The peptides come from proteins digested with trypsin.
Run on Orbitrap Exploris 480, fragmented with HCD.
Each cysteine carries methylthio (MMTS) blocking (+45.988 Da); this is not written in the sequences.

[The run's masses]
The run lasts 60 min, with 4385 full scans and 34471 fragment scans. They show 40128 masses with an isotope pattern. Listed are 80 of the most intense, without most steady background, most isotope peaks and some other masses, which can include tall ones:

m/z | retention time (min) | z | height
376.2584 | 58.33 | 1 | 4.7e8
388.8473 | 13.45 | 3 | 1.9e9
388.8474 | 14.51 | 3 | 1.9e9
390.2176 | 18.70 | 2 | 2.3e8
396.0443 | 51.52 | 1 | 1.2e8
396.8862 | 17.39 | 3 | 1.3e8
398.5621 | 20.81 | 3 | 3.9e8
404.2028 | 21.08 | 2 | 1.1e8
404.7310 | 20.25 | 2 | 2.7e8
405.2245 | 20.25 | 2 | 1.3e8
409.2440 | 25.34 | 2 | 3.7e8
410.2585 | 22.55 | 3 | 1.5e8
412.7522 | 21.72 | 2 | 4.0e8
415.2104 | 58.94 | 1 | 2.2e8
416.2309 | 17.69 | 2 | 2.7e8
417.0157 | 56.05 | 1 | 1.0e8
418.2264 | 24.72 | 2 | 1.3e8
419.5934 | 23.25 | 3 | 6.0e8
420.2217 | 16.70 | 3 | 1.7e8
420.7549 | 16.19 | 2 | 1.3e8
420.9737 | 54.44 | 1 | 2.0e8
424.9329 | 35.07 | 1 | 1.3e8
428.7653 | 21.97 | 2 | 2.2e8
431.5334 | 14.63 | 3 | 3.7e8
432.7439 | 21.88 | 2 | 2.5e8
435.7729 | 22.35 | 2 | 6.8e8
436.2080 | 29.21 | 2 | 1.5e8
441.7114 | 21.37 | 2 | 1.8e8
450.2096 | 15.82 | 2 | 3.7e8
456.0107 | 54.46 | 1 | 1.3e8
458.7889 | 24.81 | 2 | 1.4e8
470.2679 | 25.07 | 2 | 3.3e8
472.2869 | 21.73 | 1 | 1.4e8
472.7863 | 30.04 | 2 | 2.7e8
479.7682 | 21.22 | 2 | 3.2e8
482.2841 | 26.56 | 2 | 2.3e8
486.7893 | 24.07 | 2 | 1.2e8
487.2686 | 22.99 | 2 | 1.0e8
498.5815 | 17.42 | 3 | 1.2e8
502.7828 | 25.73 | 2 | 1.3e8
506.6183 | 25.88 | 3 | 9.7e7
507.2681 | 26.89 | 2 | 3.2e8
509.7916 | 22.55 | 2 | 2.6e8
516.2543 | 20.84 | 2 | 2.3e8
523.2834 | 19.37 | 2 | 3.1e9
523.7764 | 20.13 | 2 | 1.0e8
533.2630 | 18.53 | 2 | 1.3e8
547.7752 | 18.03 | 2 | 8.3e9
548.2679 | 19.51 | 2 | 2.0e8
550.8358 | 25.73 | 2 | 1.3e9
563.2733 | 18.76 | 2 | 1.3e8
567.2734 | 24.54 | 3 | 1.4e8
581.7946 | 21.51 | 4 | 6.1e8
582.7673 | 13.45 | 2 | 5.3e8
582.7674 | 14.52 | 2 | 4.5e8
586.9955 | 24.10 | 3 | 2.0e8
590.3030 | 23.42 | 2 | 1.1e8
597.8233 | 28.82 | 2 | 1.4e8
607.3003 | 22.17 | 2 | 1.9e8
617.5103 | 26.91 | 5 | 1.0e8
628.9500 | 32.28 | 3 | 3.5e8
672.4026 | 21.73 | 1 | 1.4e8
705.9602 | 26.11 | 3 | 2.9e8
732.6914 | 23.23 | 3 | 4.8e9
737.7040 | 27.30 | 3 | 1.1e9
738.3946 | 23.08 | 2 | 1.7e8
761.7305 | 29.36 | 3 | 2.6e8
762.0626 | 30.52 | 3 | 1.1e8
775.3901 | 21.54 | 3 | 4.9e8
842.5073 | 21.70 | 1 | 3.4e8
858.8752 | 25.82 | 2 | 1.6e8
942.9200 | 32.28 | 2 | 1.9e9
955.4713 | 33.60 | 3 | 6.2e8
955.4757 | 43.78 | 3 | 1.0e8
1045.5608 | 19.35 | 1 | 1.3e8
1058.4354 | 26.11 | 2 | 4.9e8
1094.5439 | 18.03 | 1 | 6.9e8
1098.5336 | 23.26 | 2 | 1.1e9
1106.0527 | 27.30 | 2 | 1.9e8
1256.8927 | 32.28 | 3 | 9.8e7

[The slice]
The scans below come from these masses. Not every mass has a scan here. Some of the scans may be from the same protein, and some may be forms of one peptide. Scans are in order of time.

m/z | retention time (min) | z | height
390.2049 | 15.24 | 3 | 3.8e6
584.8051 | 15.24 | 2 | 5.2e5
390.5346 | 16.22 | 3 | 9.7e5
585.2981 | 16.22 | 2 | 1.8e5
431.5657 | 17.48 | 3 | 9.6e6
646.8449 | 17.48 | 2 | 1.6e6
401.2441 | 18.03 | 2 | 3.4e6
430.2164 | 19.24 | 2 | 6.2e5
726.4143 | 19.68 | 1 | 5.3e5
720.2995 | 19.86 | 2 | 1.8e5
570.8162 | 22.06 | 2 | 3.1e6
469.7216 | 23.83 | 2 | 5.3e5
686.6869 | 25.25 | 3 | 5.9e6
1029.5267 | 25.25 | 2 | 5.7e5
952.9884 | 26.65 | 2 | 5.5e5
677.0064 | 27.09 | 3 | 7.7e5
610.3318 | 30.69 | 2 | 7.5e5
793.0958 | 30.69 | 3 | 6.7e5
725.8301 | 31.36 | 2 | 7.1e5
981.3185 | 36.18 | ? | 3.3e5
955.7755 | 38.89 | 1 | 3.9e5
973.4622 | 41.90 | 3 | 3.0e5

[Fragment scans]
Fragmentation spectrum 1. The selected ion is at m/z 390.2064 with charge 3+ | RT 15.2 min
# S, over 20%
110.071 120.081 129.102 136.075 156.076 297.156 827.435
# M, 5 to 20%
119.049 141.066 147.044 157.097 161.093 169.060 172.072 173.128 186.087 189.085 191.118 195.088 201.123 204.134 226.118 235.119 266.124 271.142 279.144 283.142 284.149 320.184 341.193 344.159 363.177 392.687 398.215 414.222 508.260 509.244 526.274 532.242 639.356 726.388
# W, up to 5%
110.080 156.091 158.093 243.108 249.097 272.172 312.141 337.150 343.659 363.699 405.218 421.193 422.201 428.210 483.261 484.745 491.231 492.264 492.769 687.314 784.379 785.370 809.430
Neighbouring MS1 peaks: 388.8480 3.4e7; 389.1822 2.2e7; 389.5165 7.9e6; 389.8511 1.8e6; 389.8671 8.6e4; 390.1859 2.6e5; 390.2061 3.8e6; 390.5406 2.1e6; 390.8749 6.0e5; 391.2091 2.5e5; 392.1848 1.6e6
Best match: ANGVTSLQGHGK (firm)
Marked peaks: 110.071 [imm. H]; 129.102 [y1-H2O]; 158.093 [a2]; 169.060 [b2-NH3]; 186.087 [b2]; 204.134 [y2]; 243.108 [b3]; 271.142 [int. NGV]; 320.184 [y6++]; 341.193 [y3]; 363.699 [y7++]; 398.215 [y4]; 405.218 [y8-H2O++]; 414.222 [y8++]; 483.261 [y10-H2O++]; 492.264 [y10++]; 492.769 [y10++ 13C]; 509.244 [y5-NH3]; 526.274 [y5]; 639.356 [y6]; 726.388 [y7]; 809.430 [y8-H2O]; 827.435 [y8]

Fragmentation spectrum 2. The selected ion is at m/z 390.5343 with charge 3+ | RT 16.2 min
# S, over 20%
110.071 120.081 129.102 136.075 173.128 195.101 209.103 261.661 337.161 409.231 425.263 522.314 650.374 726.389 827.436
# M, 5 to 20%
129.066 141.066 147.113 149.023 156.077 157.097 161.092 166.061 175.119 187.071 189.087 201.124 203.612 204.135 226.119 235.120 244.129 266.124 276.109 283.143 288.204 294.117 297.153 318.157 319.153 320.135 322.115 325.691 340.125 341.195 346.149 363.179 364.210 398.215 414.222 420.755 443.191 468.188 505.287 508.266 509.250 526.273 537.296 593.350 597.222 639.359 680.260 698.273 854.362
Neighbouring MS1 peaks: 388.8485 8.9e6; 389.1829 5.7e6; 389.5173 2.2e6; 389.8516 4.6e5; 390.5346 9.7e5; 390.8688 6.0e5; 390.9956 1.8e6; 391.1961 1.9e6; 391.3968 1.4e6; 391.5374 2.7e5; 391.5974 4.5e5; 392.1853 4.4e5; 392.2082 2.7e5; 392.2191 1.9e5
Relative to scan 1, this peptide measures about 0.98 Da heavier. Shared peaks include scan 1's y2, y3, y4, y5, y6, y7, y8 and y8++. Shifted by that mass: scan 1's b2 to 187.071.
Best match: AN(+0.98)GVTSLQGHGK (firm)
Marked peaks: 110.071 [imm. H]; 129.102 [y1-H2O]; 147.113 [y1]; 187.071 [b2]; 204.135 [y2]; 341.195 [y3]; 398.215 [y4]; 414.222 [y8++]; 509.250 [y5-NH3]; 526.273 [y5]; 639.359 [y6]; 726.389 [y7]; 827.436 [y8]

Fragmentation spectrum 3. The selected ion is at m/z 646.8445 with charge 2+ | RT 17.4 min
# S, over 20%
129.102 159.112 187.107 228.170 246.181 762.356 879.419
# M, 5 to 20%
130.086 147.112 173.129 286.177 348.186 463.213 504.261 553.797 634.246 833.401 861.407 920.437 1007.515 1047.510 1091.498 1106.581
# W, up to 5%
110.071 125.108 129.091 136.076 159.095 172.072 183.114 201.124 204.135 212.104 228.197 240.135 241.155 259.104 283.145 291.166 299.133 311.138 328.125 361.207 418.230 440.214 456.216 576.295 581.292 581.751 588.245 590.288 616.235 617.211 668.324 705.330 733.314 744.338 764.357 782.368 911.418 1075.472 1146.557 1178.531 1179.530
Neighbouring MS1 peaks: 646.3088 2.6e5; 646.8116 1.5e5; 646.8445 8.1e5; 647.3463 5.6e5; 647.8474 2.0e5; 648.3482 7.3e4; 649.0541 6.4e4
Best match: SVVKPNSYGDVK (firm)
Marked peaks: 129.102 [y1-H2O]; 130.086 [y1-NH3]; 136.076 [imm. Y]; 147.112 [y1]; 159.112 [a2]; 187.107 [b2]; 212.104 [int. PN]; 228.170 [y2-H2O]; 246.181 [y2]; 286.177 [b3]; 299.133 [int. PNS]; 348.186 [b7-NH3++]; 361.207 [y3]; 418.230 [y4]; 440.214 [y8++]; 504.261 [y9++]; 553.797 [y10++]; 581.292 [y5]; 634.246 [int. PNSYGD]; 668.324 [y6]; 764.357 [y7-H2O]; 782.368 [y7]; 861.407 [y8-H2O]; 879.419 [y8]; 1007.515 [y9]; 1047.510 [b10]; 1106.581 [y10]

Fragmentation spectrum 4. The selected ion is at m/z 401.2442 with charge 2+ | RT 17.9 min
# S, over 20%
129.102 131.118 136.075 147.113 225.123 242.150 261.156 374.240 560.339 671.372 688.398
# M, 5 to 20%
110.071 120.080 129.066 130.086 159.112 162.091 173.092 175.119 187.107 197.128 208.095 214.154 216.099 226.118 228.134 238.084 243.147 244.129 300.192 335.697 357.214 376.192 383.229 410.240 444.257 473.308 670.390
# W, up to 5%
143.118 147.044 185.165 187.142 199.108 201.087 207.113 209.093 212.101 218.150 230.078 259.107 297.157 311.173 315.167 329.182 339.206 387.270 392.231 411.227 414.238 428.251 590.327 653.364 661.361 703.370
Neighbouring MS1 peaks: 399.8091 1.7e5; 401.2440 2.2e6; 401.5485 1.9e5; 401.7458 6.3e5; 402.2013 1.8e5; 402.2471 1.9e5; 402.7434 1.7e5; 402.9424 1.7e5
Best match: LQSVINK (firm)
Marked peaks: 129.102 [y1-H2O]; 130.086 [y1-NH3]; 147.113 [y1]; 159.112 [int. SV-CO]; 187.107 [int. SV]; 214.154 [a2]; 216.099 [int. QS]; 225.123 [b2-NH3]; 228.134 [int. IN]; 242.150 [b2]; 243.147 [y2-H2O]; 244.129 [y2-NH3]; 261.156 [y2]; 297.157 [int. QSV-H2O]; 300.192 [int. SVI]; 311.173 [b3-H2O]; 315.167 [int. QSV]; 329.182 [b3]; 335.697 [y6-H2O++]; 357.214 [y3-NH3]; 374.240 [y3]; 410.240 [b4-H2O]; 411.227 [b4-NH3]; 414.238 [int. SVIN]; 428.251 [b4]; 473.308 [y4]; 560.339 [y5]; 670.390 [y6-H2O]; 671.372 [y6-NH3]; 688.398 [y6]

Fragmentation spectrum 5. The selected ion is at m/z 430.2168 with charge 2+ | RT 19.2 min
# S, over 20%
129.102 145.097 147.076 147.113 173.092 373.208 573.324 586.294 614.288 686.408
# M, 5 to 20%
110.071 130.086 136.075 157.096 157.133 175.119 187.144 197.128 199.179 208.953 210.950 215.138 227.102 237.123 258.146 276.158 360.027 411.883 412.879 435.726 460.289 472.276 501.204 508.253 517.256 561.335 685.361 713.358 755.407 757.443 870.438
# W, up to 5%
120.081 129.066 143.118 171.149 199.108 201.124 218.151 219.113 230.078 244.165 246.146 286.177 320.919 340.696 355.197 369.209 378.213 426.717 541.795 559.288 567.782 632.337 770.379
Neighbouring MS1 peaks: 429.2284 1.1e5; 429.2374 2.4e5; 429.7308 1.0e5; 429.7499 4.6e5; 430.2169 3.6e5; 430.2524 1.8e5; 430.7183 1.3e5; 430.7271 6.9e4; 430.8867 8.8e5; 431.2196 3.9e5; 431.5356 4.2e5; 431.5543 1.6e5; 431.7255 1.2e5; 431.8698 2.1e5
Best match: RDDGGIVGA (good)
Marked peaks: 129.066 [y2-H2O]; 147.076 [y2]; 246.146 [y3]; 501.204 [b5]; 586.294 [a6]; 614.288 [b6]; 685.361 [a7]; 713.358 [b7]; 770.379 [b8]

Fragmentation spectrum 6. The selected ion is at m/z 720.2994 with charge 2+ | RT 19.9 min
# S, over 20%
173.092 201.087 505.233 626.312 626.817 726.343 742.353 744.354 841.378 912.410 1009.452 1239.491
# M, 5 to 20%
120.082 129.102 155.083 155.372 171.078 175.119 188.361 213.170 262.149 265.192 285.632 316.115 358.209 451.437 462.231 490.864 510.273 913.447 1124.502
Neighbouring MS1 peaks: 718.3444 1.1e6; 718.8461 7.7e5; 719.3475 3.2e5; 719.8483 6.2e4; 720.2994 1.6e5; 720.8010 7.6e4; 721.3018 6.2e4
Best match: AEDDPADTYAESR (firm)
Marked peaks: 173.092 [a2]; 175.119 [y1]; 201.087 [b2]; 262.149 [y2]; 316.115 [b3]; 462.231 [y4]; 505.233 [y9++]; 726.343 [y6]; 841.378 [y7]; 912.410 [y8]; 1009.452 [y9]; 1124.502 [y10]; 1239.491 [y11]

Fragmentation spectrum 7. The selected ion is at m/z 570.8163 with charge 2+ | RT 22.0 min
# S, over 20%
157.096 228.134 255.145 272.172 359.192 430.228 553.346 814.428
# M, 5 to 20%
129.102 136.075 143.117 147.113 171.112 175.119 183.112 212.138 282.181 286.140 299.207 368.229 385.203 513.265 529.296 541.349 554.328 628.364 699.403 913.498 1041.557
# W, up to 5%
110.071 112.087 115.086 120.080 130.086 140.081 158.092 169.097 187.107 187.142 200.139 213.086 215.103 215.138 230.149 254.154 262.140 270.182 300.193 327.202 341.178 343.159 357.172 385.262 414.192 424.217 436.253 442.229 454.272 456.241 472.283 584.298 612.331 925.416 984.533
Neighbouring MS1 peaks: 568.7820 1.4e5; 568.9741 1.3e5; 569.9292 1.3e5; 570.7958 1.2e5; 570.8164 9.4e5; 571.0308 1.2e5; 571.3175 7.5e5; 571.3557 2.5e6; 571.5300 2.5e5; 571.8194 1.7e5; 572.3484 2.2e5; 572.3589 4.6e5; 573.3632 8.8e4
Best match: VGAVDAVVAPDK (firm)
Marked peaks: 129.102 [a2]; 130.086 [y1-NH3]; 143.117 [int. AV-CO]; 147.113 [y1]; 157.096 [b2]; 169.097 [int. AP]; 171.112 [int. AV]; 187.107 [int. VD-CO]; 200.139 [a3]; 213.086 [int. PD]; 215.103 [int. VD]; 228.134 [b3]; 262.140 [y2]; 270.182 [int. AVV]; 286.140 [int. AVD]; 299.207 [a4]; 327.202 [b4]; 341.178 [y3-H2O]; 343.159 [int. GAVD]; 359.192 [y3]; 424.217 [b5-H2O]; 430.228 [y4]; 442.229 [b5]; 513.265 [b6]; 529.296 [y5]; 612.331 [b7]; 628.364 [y6]; 699.403 [y7]; 814.428 [y8]; 913.498 [y9]; 984.533 [y10]; 1041.557 [y11]

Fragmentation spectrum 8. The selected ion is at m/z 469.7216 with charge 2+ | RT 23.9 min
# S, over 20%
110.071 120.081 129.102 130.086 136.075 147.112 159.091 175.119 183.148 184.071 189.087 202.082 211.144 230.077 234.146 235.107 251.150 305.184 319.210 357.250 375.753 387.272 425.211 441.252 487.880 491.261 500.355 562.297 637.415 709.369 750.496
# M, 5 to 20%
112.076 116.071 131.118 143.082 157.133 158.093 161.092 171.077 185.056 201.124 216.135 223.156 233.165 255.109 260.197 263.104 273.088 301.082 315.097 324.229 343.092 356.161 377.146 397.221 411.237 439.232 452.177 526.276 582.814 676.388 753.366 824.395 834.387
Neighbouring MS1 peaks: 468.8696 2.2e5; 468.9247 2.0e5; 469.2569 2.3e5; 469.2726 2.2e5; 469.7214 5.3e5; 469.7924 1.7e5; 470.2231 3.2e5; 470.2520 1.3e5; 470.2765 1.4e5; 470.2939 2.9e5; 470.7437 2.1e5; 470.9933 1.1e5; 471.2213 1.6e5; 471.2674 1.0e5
Best match: NDFAWASK (firm)
Marked peaks: 120.081 [imm. F]; 129.102 [y1-H2O]; 130.086 [y1-NH3]; 147.112 [y1]; 159.091 [imm. W]; 202.082 [a2]; 216.135 [y2-H2O]; 230.077 [b2]; 234.146 [y2]; 305.184 [y3]; 377.146 [b3]; 491.261 [y4]; 562.297 [y5]; 709.369 [y6]; 824.395 [y7]

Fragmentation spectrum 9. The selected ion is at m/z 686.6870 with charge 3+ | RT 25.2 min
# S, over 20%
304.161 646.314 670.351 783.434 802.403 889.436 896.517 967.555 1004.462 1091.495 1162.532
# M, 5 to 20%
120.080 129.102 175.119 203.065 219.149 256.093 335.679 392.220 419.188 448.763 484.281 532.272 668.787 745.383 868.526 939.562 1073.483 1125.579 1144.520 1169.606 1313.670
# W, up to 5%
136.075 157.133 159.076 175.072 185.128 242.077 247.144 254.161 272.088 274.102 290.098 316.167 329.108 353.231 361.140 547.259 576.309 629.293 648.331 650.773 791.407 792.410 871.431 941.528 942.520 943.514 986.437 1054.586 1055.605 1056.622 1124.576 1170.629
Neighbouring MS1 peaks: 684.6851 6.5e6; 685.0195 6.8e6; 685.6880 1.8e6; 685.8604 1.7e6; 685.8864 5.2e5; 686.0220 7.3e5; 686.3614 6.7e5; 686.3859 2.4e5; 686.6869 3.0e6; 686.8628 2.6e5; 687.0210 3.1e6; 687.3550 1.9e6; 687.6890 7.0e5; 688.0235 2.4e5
Best match: RPVTTDLLASDSGVNIDER (firm)
Marked peaks: 157.133 [int. LA-CO]; 159.076 [int. AS]; 175.072 [int. SD-CO]; 175.119 [y1]; 185.128 [int. LA]; 203.065 [int. SD]; 254.161 [b2]; 256.093 [int. ASD-H2O]; 272.088 [int. SDS-H2O]; 274.102 [int. ASD]; 290.098 [int. SDS]; 304.161 [y2]; 335.679 [b6++]; 353.231 [b3]; 392.220 [b7++]; 419.188 [y3]; 448.763 [b8++]; 484.281 [b9++]; 532.272 [y4]; 576.309 [b11-H2O++]; 629.293 [y5-NH3]; 646.314 [y5]; 648.331 [b13-H2O++]; 670.351 [b6]; 745.383 [y6]; 783.434 [b7]; 802.403 [y7]; 868.526 [a8]; 871.431 [y8-H2O]; 889.436 [y8]; 896.517 [b8]; 939.562 [a9]; 967.555 [b9]; 1004.462 [y9]; 1054.586 [b10]; 1073.483 [y10-H2O]; 1091.495 [y10]; 1144.520 [y11-H2O]; 1162.532 [y11]; 1169.606 [b11]; 1313.670 [b13]

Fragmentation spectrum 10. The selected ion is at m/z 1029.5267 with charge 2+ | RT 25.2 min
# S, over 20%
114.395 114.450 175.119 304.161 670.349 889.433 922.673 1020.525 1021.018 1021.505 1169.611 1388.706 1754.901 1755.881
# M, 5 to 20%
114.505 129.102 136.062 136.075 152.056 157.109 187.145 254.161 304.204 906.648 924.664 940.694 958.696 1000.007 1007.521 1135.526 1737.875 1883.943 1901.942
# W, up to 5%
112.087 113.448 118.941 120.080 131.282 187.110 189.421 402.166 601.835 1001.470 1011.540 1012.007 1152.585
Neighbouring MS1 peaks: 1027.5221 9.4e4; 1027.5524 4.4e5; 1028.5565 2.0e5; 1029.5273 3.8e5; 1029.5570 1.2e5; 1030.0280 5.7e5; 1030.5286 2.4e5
Same neutral mass as scan 9, in a different charge state and at about the same time. The peaks in common include scan 9's b2, b6, b11, y1, y2 and y8.
Best match: RPVTTDLLASDSGVNIDER (good)
Marked peaks: 112.087 [imm. R-NH3]; 157.109 [y1-H2O]; 175.119 [y1]; 254.161 [b2]; 304.161 [y2]; 402.166 [y3-NH3]; 670.349 [b6]; 889.433 [y8]; 1020.525 [p-H2O++]; 1021.018 [p-NH3++]; 1152.585 [b11-NH3]; 1169.611 [b11]; 1388.706 [y13]; 1737.875 [b17-NH3]; 1754.901 [b17]; 1883.943 [b18]; 1901.942 [y18]

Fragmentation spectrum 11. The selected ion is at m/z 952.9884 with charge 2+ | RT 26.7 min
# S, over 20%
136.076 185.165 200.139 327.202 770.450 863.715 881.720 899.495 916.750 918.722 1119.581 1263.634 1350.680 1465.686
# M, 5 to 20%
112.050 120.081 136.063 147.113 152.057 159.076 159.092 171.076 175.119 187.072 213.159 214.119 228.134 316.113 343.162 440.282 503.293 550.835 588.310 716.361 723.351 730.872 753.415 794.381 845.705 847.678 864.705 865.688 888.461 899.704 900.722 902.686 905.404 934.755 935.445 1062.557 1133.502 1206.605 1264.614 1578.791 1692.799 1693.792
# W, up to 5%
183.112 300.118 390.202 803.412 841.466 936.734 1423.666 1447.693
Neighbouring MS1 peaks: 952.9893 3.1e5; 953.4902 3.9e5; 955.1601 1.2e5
Best match: LVNIDSGSGYEPGLTQVR (firm)
Marked peaks: 136.076 [imm. Y]; 175.119 [y1]; 185.165 [a2]; 200.139 [int. NI-CO]; 213.159 [b2]; 214.119 [int. VN]; 228.134 [int. NI]; 327.202 [b3]; 343.162 [int. NID]; 440.282 [b4]; 503.293 [y4]; 753.415 [y7-NH3]; 770.450 [y7]; 899.495 [y8]; 1062.557 [y9]; 1119.581 [y10]; 1206.605 [y11]; 1263.634 [y12]; 1350.680 [y13]; 1447.693 [y14-H2O]; 1465.686 [y14]; 1578.791 [y15]; 1692.799 [y16]; 1693.792 [y16 13C]

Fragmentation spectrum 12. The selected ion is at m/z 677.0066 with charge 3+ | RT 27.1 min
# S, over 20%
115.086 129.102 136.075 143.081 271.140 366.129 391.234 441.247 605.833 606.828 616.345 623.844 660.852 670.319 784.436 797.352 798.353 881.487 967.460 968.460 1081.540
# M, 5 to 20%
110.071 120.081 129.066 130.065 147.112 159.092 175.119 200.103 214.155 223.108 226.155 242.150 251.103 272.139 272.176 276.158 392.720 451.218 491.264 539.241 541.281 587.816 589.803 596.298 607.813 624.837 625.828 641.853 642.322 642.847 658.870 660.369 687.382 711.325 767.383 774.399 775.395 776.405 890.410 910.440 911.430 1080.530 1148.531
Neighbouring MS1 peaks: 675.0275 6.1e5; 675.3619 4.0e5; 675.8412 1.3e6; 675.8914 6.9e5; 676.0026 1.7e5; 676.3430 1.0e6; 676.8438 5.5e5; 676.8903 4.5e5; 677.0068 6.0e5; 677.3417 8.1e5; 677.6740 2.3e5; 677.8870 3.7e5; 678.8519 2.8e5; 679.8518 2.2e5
Best match: YSDIPKEWEPPAPQPFK (firm)
Marked peaks: 120.081 [imm. F]; 129.102 [y1-H2O]; 136.075 [imm. Y]; 147.112 [y1]; 159.092 [imm. W]; 223.108 [a2]; 251.103 [b2]; 366.129 [b3]; 391.234 [y3]; 392.720 [y7++]; 441.247 [y8++]; 491.264 [int. PPAPQ]; 589.803 [y10-H2O++]; 616.345 [y5]; 670.319 [int. PKEWE]; 687.382 [y6]; 767.383 [y13-NH3++]; 784.436 [y7]; 881.487 [y8]; 1148.531 [b9]
Probably co-isolated: AAQLGLSTACIEK (2+, m/z 675.84): 143.081 [b2]; 271.140 [b3]; 797.352 [y7]; 910.440 [y8]; 967.460 [y9]

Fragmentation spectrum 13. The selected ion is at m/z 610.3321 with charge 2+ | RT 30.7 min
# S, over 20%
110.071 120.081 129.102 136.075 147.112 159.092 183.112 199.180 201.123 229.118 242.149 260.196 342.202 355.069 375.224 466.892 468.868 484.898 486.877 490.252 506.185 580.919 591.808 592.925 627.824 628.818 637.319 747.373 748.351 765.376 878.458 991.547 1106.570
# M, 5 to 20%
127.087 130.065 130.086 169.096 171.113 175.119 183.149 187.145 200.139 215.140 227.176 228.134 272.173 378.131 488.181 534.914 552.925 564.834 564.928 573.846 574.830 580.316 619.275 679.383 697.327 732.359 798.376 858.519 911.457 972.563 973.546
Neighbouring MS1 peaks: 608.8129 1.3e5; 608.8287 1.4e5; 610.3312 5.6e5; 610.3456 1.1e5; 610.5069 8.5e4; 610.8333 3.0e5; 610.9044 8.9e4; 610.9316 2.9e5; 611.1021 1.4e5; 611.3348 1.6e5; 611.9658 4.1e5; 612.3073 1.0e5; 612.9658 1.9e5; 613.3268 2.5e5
Best match: IDIIQFDDIK (firm)
Marked peaks: 120.081 [imm. F]; 129.102 [y1-H2O]; 130.086 [y1-NH3]; 147.112 [y1]; 199.180 [int. II-CO]; 201.123 [a2]; 227.176 [int. II]; 229.118 [b2]; 242.149 [int. IQ]; 260.196 [y2]; 342.202 [b3]; 375.224 [y3]; 378.131 [int. FDD]; 490.252 [y4]; 506.185 [int. QFDD]; 637.319 [y5]; 747.373 [y6-H2O]; 748.351 [y6-NH3]; 765.376 [y6]; 878.458 [y7]; 973.546 [y8-H2O]; 991.547 [y8]; 1106.570 [y9]

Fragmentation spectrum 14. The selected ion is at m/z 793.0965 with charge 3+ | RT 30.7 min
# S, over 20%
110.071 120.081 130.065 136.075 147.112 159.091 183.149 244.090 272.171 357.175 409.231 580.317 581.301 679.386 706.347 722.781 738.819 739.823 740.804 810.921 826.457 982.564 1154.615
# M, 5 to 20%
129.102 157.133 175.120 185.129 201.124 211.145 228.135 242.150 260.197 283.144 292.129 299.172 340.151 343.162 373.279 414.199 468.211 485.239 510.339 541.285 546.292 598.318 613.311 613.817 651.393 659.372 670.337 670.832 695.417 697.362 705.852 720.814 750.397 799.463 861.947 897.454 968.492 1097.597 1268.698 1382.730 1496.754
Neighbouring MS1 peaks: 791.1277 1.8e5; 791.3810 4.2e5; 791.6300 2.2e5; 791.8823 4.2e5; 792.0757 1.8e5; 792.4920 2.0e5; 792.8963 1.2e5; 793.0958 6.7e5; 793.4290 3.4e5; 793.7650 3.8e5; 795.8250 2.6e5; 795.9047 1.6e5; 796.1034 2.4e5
Best match: QDLQIVAINDLGDSSINAHLLK (firm)
Marked peaks: 110.071 [imm. H]; 129.102 [y1-H2O]; 147.112 [y1]; 244.090 [b2]; 260.197 [y2]; 299.172 [int. AIN]; 340.151 [b3-NH3]; 343.162 [int. IND]; 357.175 [b3]; 373.279 [y3]; 414.199 [int. AIND]; 468.211 [b4-NH3]; 485.239 [b4]; 510.339 [y4]; 580.317 [b5-H2O]; 581.301 [b5-NH3]; 598.318 [b5]; 679.386 [b6-H2O]; 695.417 [y6]; 982.564 [y9]; 1097.597 [y10]; 1154.615 [y11]; 1382.730 [y13]; 1496.754 [y14]

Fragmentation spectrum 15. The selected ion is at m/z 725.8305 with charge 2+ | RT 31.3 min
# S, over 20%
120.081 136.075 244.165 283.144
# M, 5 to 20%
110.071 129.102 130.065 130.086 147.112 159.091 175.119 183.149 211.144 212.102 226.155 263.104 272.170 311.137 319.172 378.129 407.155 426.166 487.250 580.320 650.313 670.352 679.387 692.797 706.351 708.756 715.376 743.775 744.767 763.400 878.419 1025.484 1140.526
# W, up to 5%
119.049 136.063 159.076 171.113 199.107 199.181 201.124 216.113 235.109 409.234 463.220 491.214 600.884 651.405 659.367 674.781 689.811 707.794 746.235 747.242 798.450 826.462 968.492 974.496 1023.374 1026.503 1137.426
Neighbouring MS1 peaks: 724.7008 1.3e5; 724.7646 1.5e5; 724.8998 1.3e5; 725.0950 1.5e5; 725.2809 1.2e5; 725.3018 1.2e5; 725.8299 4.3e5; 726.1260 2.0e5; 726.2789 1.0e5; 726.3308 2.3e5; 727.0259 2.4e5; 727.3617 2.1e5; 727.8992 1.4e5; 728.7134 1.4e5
Best match: YFDFDIYGADPK (firm)
Marked peaks: 120.081 [imm. F]; 129.102 [y1-H2O]; 130.086 [y1-NH3]; 136.075 [imm. Y]; 147.112 [y1]; 226.155 [y2-H2O]; 235.109 [int. FD-CO]; 244.165 [y2]; 263.104 [int. FD]; 283.144 [a2]; 311.137 [b2]; 378.129 [int. DFD]; 407.155 [int. YGAD]; 426.166 [b3]; 487.250 [y5]; 491.214 [int. DFDI]; 650.313 [y6]; 763.400 [y7]; 878.419 [y8]; 1025.484 [y9]; 1140.526 [y10]

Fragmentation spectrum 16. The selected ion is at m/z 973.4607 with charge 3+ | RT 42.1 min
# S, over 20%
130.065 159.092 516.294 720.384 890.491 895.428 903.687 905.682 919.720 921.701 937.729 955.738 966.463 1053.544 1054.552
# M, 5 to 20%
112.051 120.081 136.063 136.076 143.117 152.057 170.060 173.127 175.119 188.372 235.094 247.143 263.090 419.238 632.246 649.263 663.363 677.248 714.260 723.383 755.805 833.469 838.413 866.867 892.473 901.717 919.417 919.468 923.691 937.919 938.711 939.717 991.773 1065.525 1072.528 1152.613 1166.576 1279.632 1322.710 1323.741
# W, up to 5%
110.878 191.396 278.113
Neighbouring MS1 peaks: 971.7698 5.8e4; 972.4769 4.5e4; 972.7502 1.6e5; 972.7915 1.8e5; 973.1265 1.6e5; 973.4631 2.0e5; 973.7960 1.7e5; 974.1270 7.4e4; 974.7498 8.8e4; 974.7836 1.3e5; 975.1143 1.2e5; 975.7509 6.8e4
Best match: CLEDGIVETAAEADMGLVYGIGFPPFR picked at isotope +2 (good)
Marked peaks: 120.081 [imm. F]; 136.076 [imm. Y]; 175.119 [y1]; 235.094 [a2]; 263.090 [b2]; 419.238 [y3]; 516.294 [y4]; 663.363 [y5]; 720.384 [y6]; 833.469 [y7]; 890.491 [y8]; 1053.544 [y9]; 1054.552 [y9 13C]; 1152.613 [y10]

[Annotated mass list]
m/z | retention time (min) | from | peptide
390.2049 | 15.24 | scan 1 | ANGVTSLQGHGK
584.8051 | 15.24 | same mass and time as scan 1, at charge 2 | ANGVTSLQGHGK
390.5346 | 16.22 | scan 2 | AN(+0.98)GVTSLQGHGK
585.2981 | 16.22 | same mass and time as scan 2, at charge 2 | AN(+0.98)GVTSLQGHGK
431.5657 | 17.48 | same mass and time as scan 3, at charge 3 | SVVKPNSYGDVK
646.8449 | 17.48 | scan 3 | SVVKPNSYGDVK
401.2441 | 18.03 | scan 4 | LQSVINK
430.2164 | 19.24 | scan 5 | RDDGGIVGA
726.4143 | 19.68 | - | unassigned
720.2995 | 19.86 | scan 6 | AEDDPADTYAESR
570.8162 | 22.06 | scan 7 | VGAVDAVVAPDK
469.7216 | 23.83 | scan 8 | NDFAWASK
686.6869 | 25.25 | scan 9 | RPVTTDLLASDSGVNIDER
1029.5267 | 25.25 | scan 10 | RPVTTDLLASDSGVNIDER
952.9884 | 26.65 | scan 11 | LVNIDSGSGYEPGLTQVR
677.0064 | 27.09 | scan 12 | YSDIPKEWEPPAPQPFK
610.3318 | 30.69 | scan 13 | IDIIQFDDIK
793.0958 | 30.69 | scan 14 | QDLQIVAINDLGDSSINAHLLK
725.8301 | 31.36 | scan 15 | YFDFDIYGADPK
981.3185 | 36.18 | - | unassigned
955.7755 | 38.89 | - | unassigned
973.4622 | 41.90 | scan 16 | CLEDGIVETAAEADMGLVYGIGFPPFR picked at isotope +2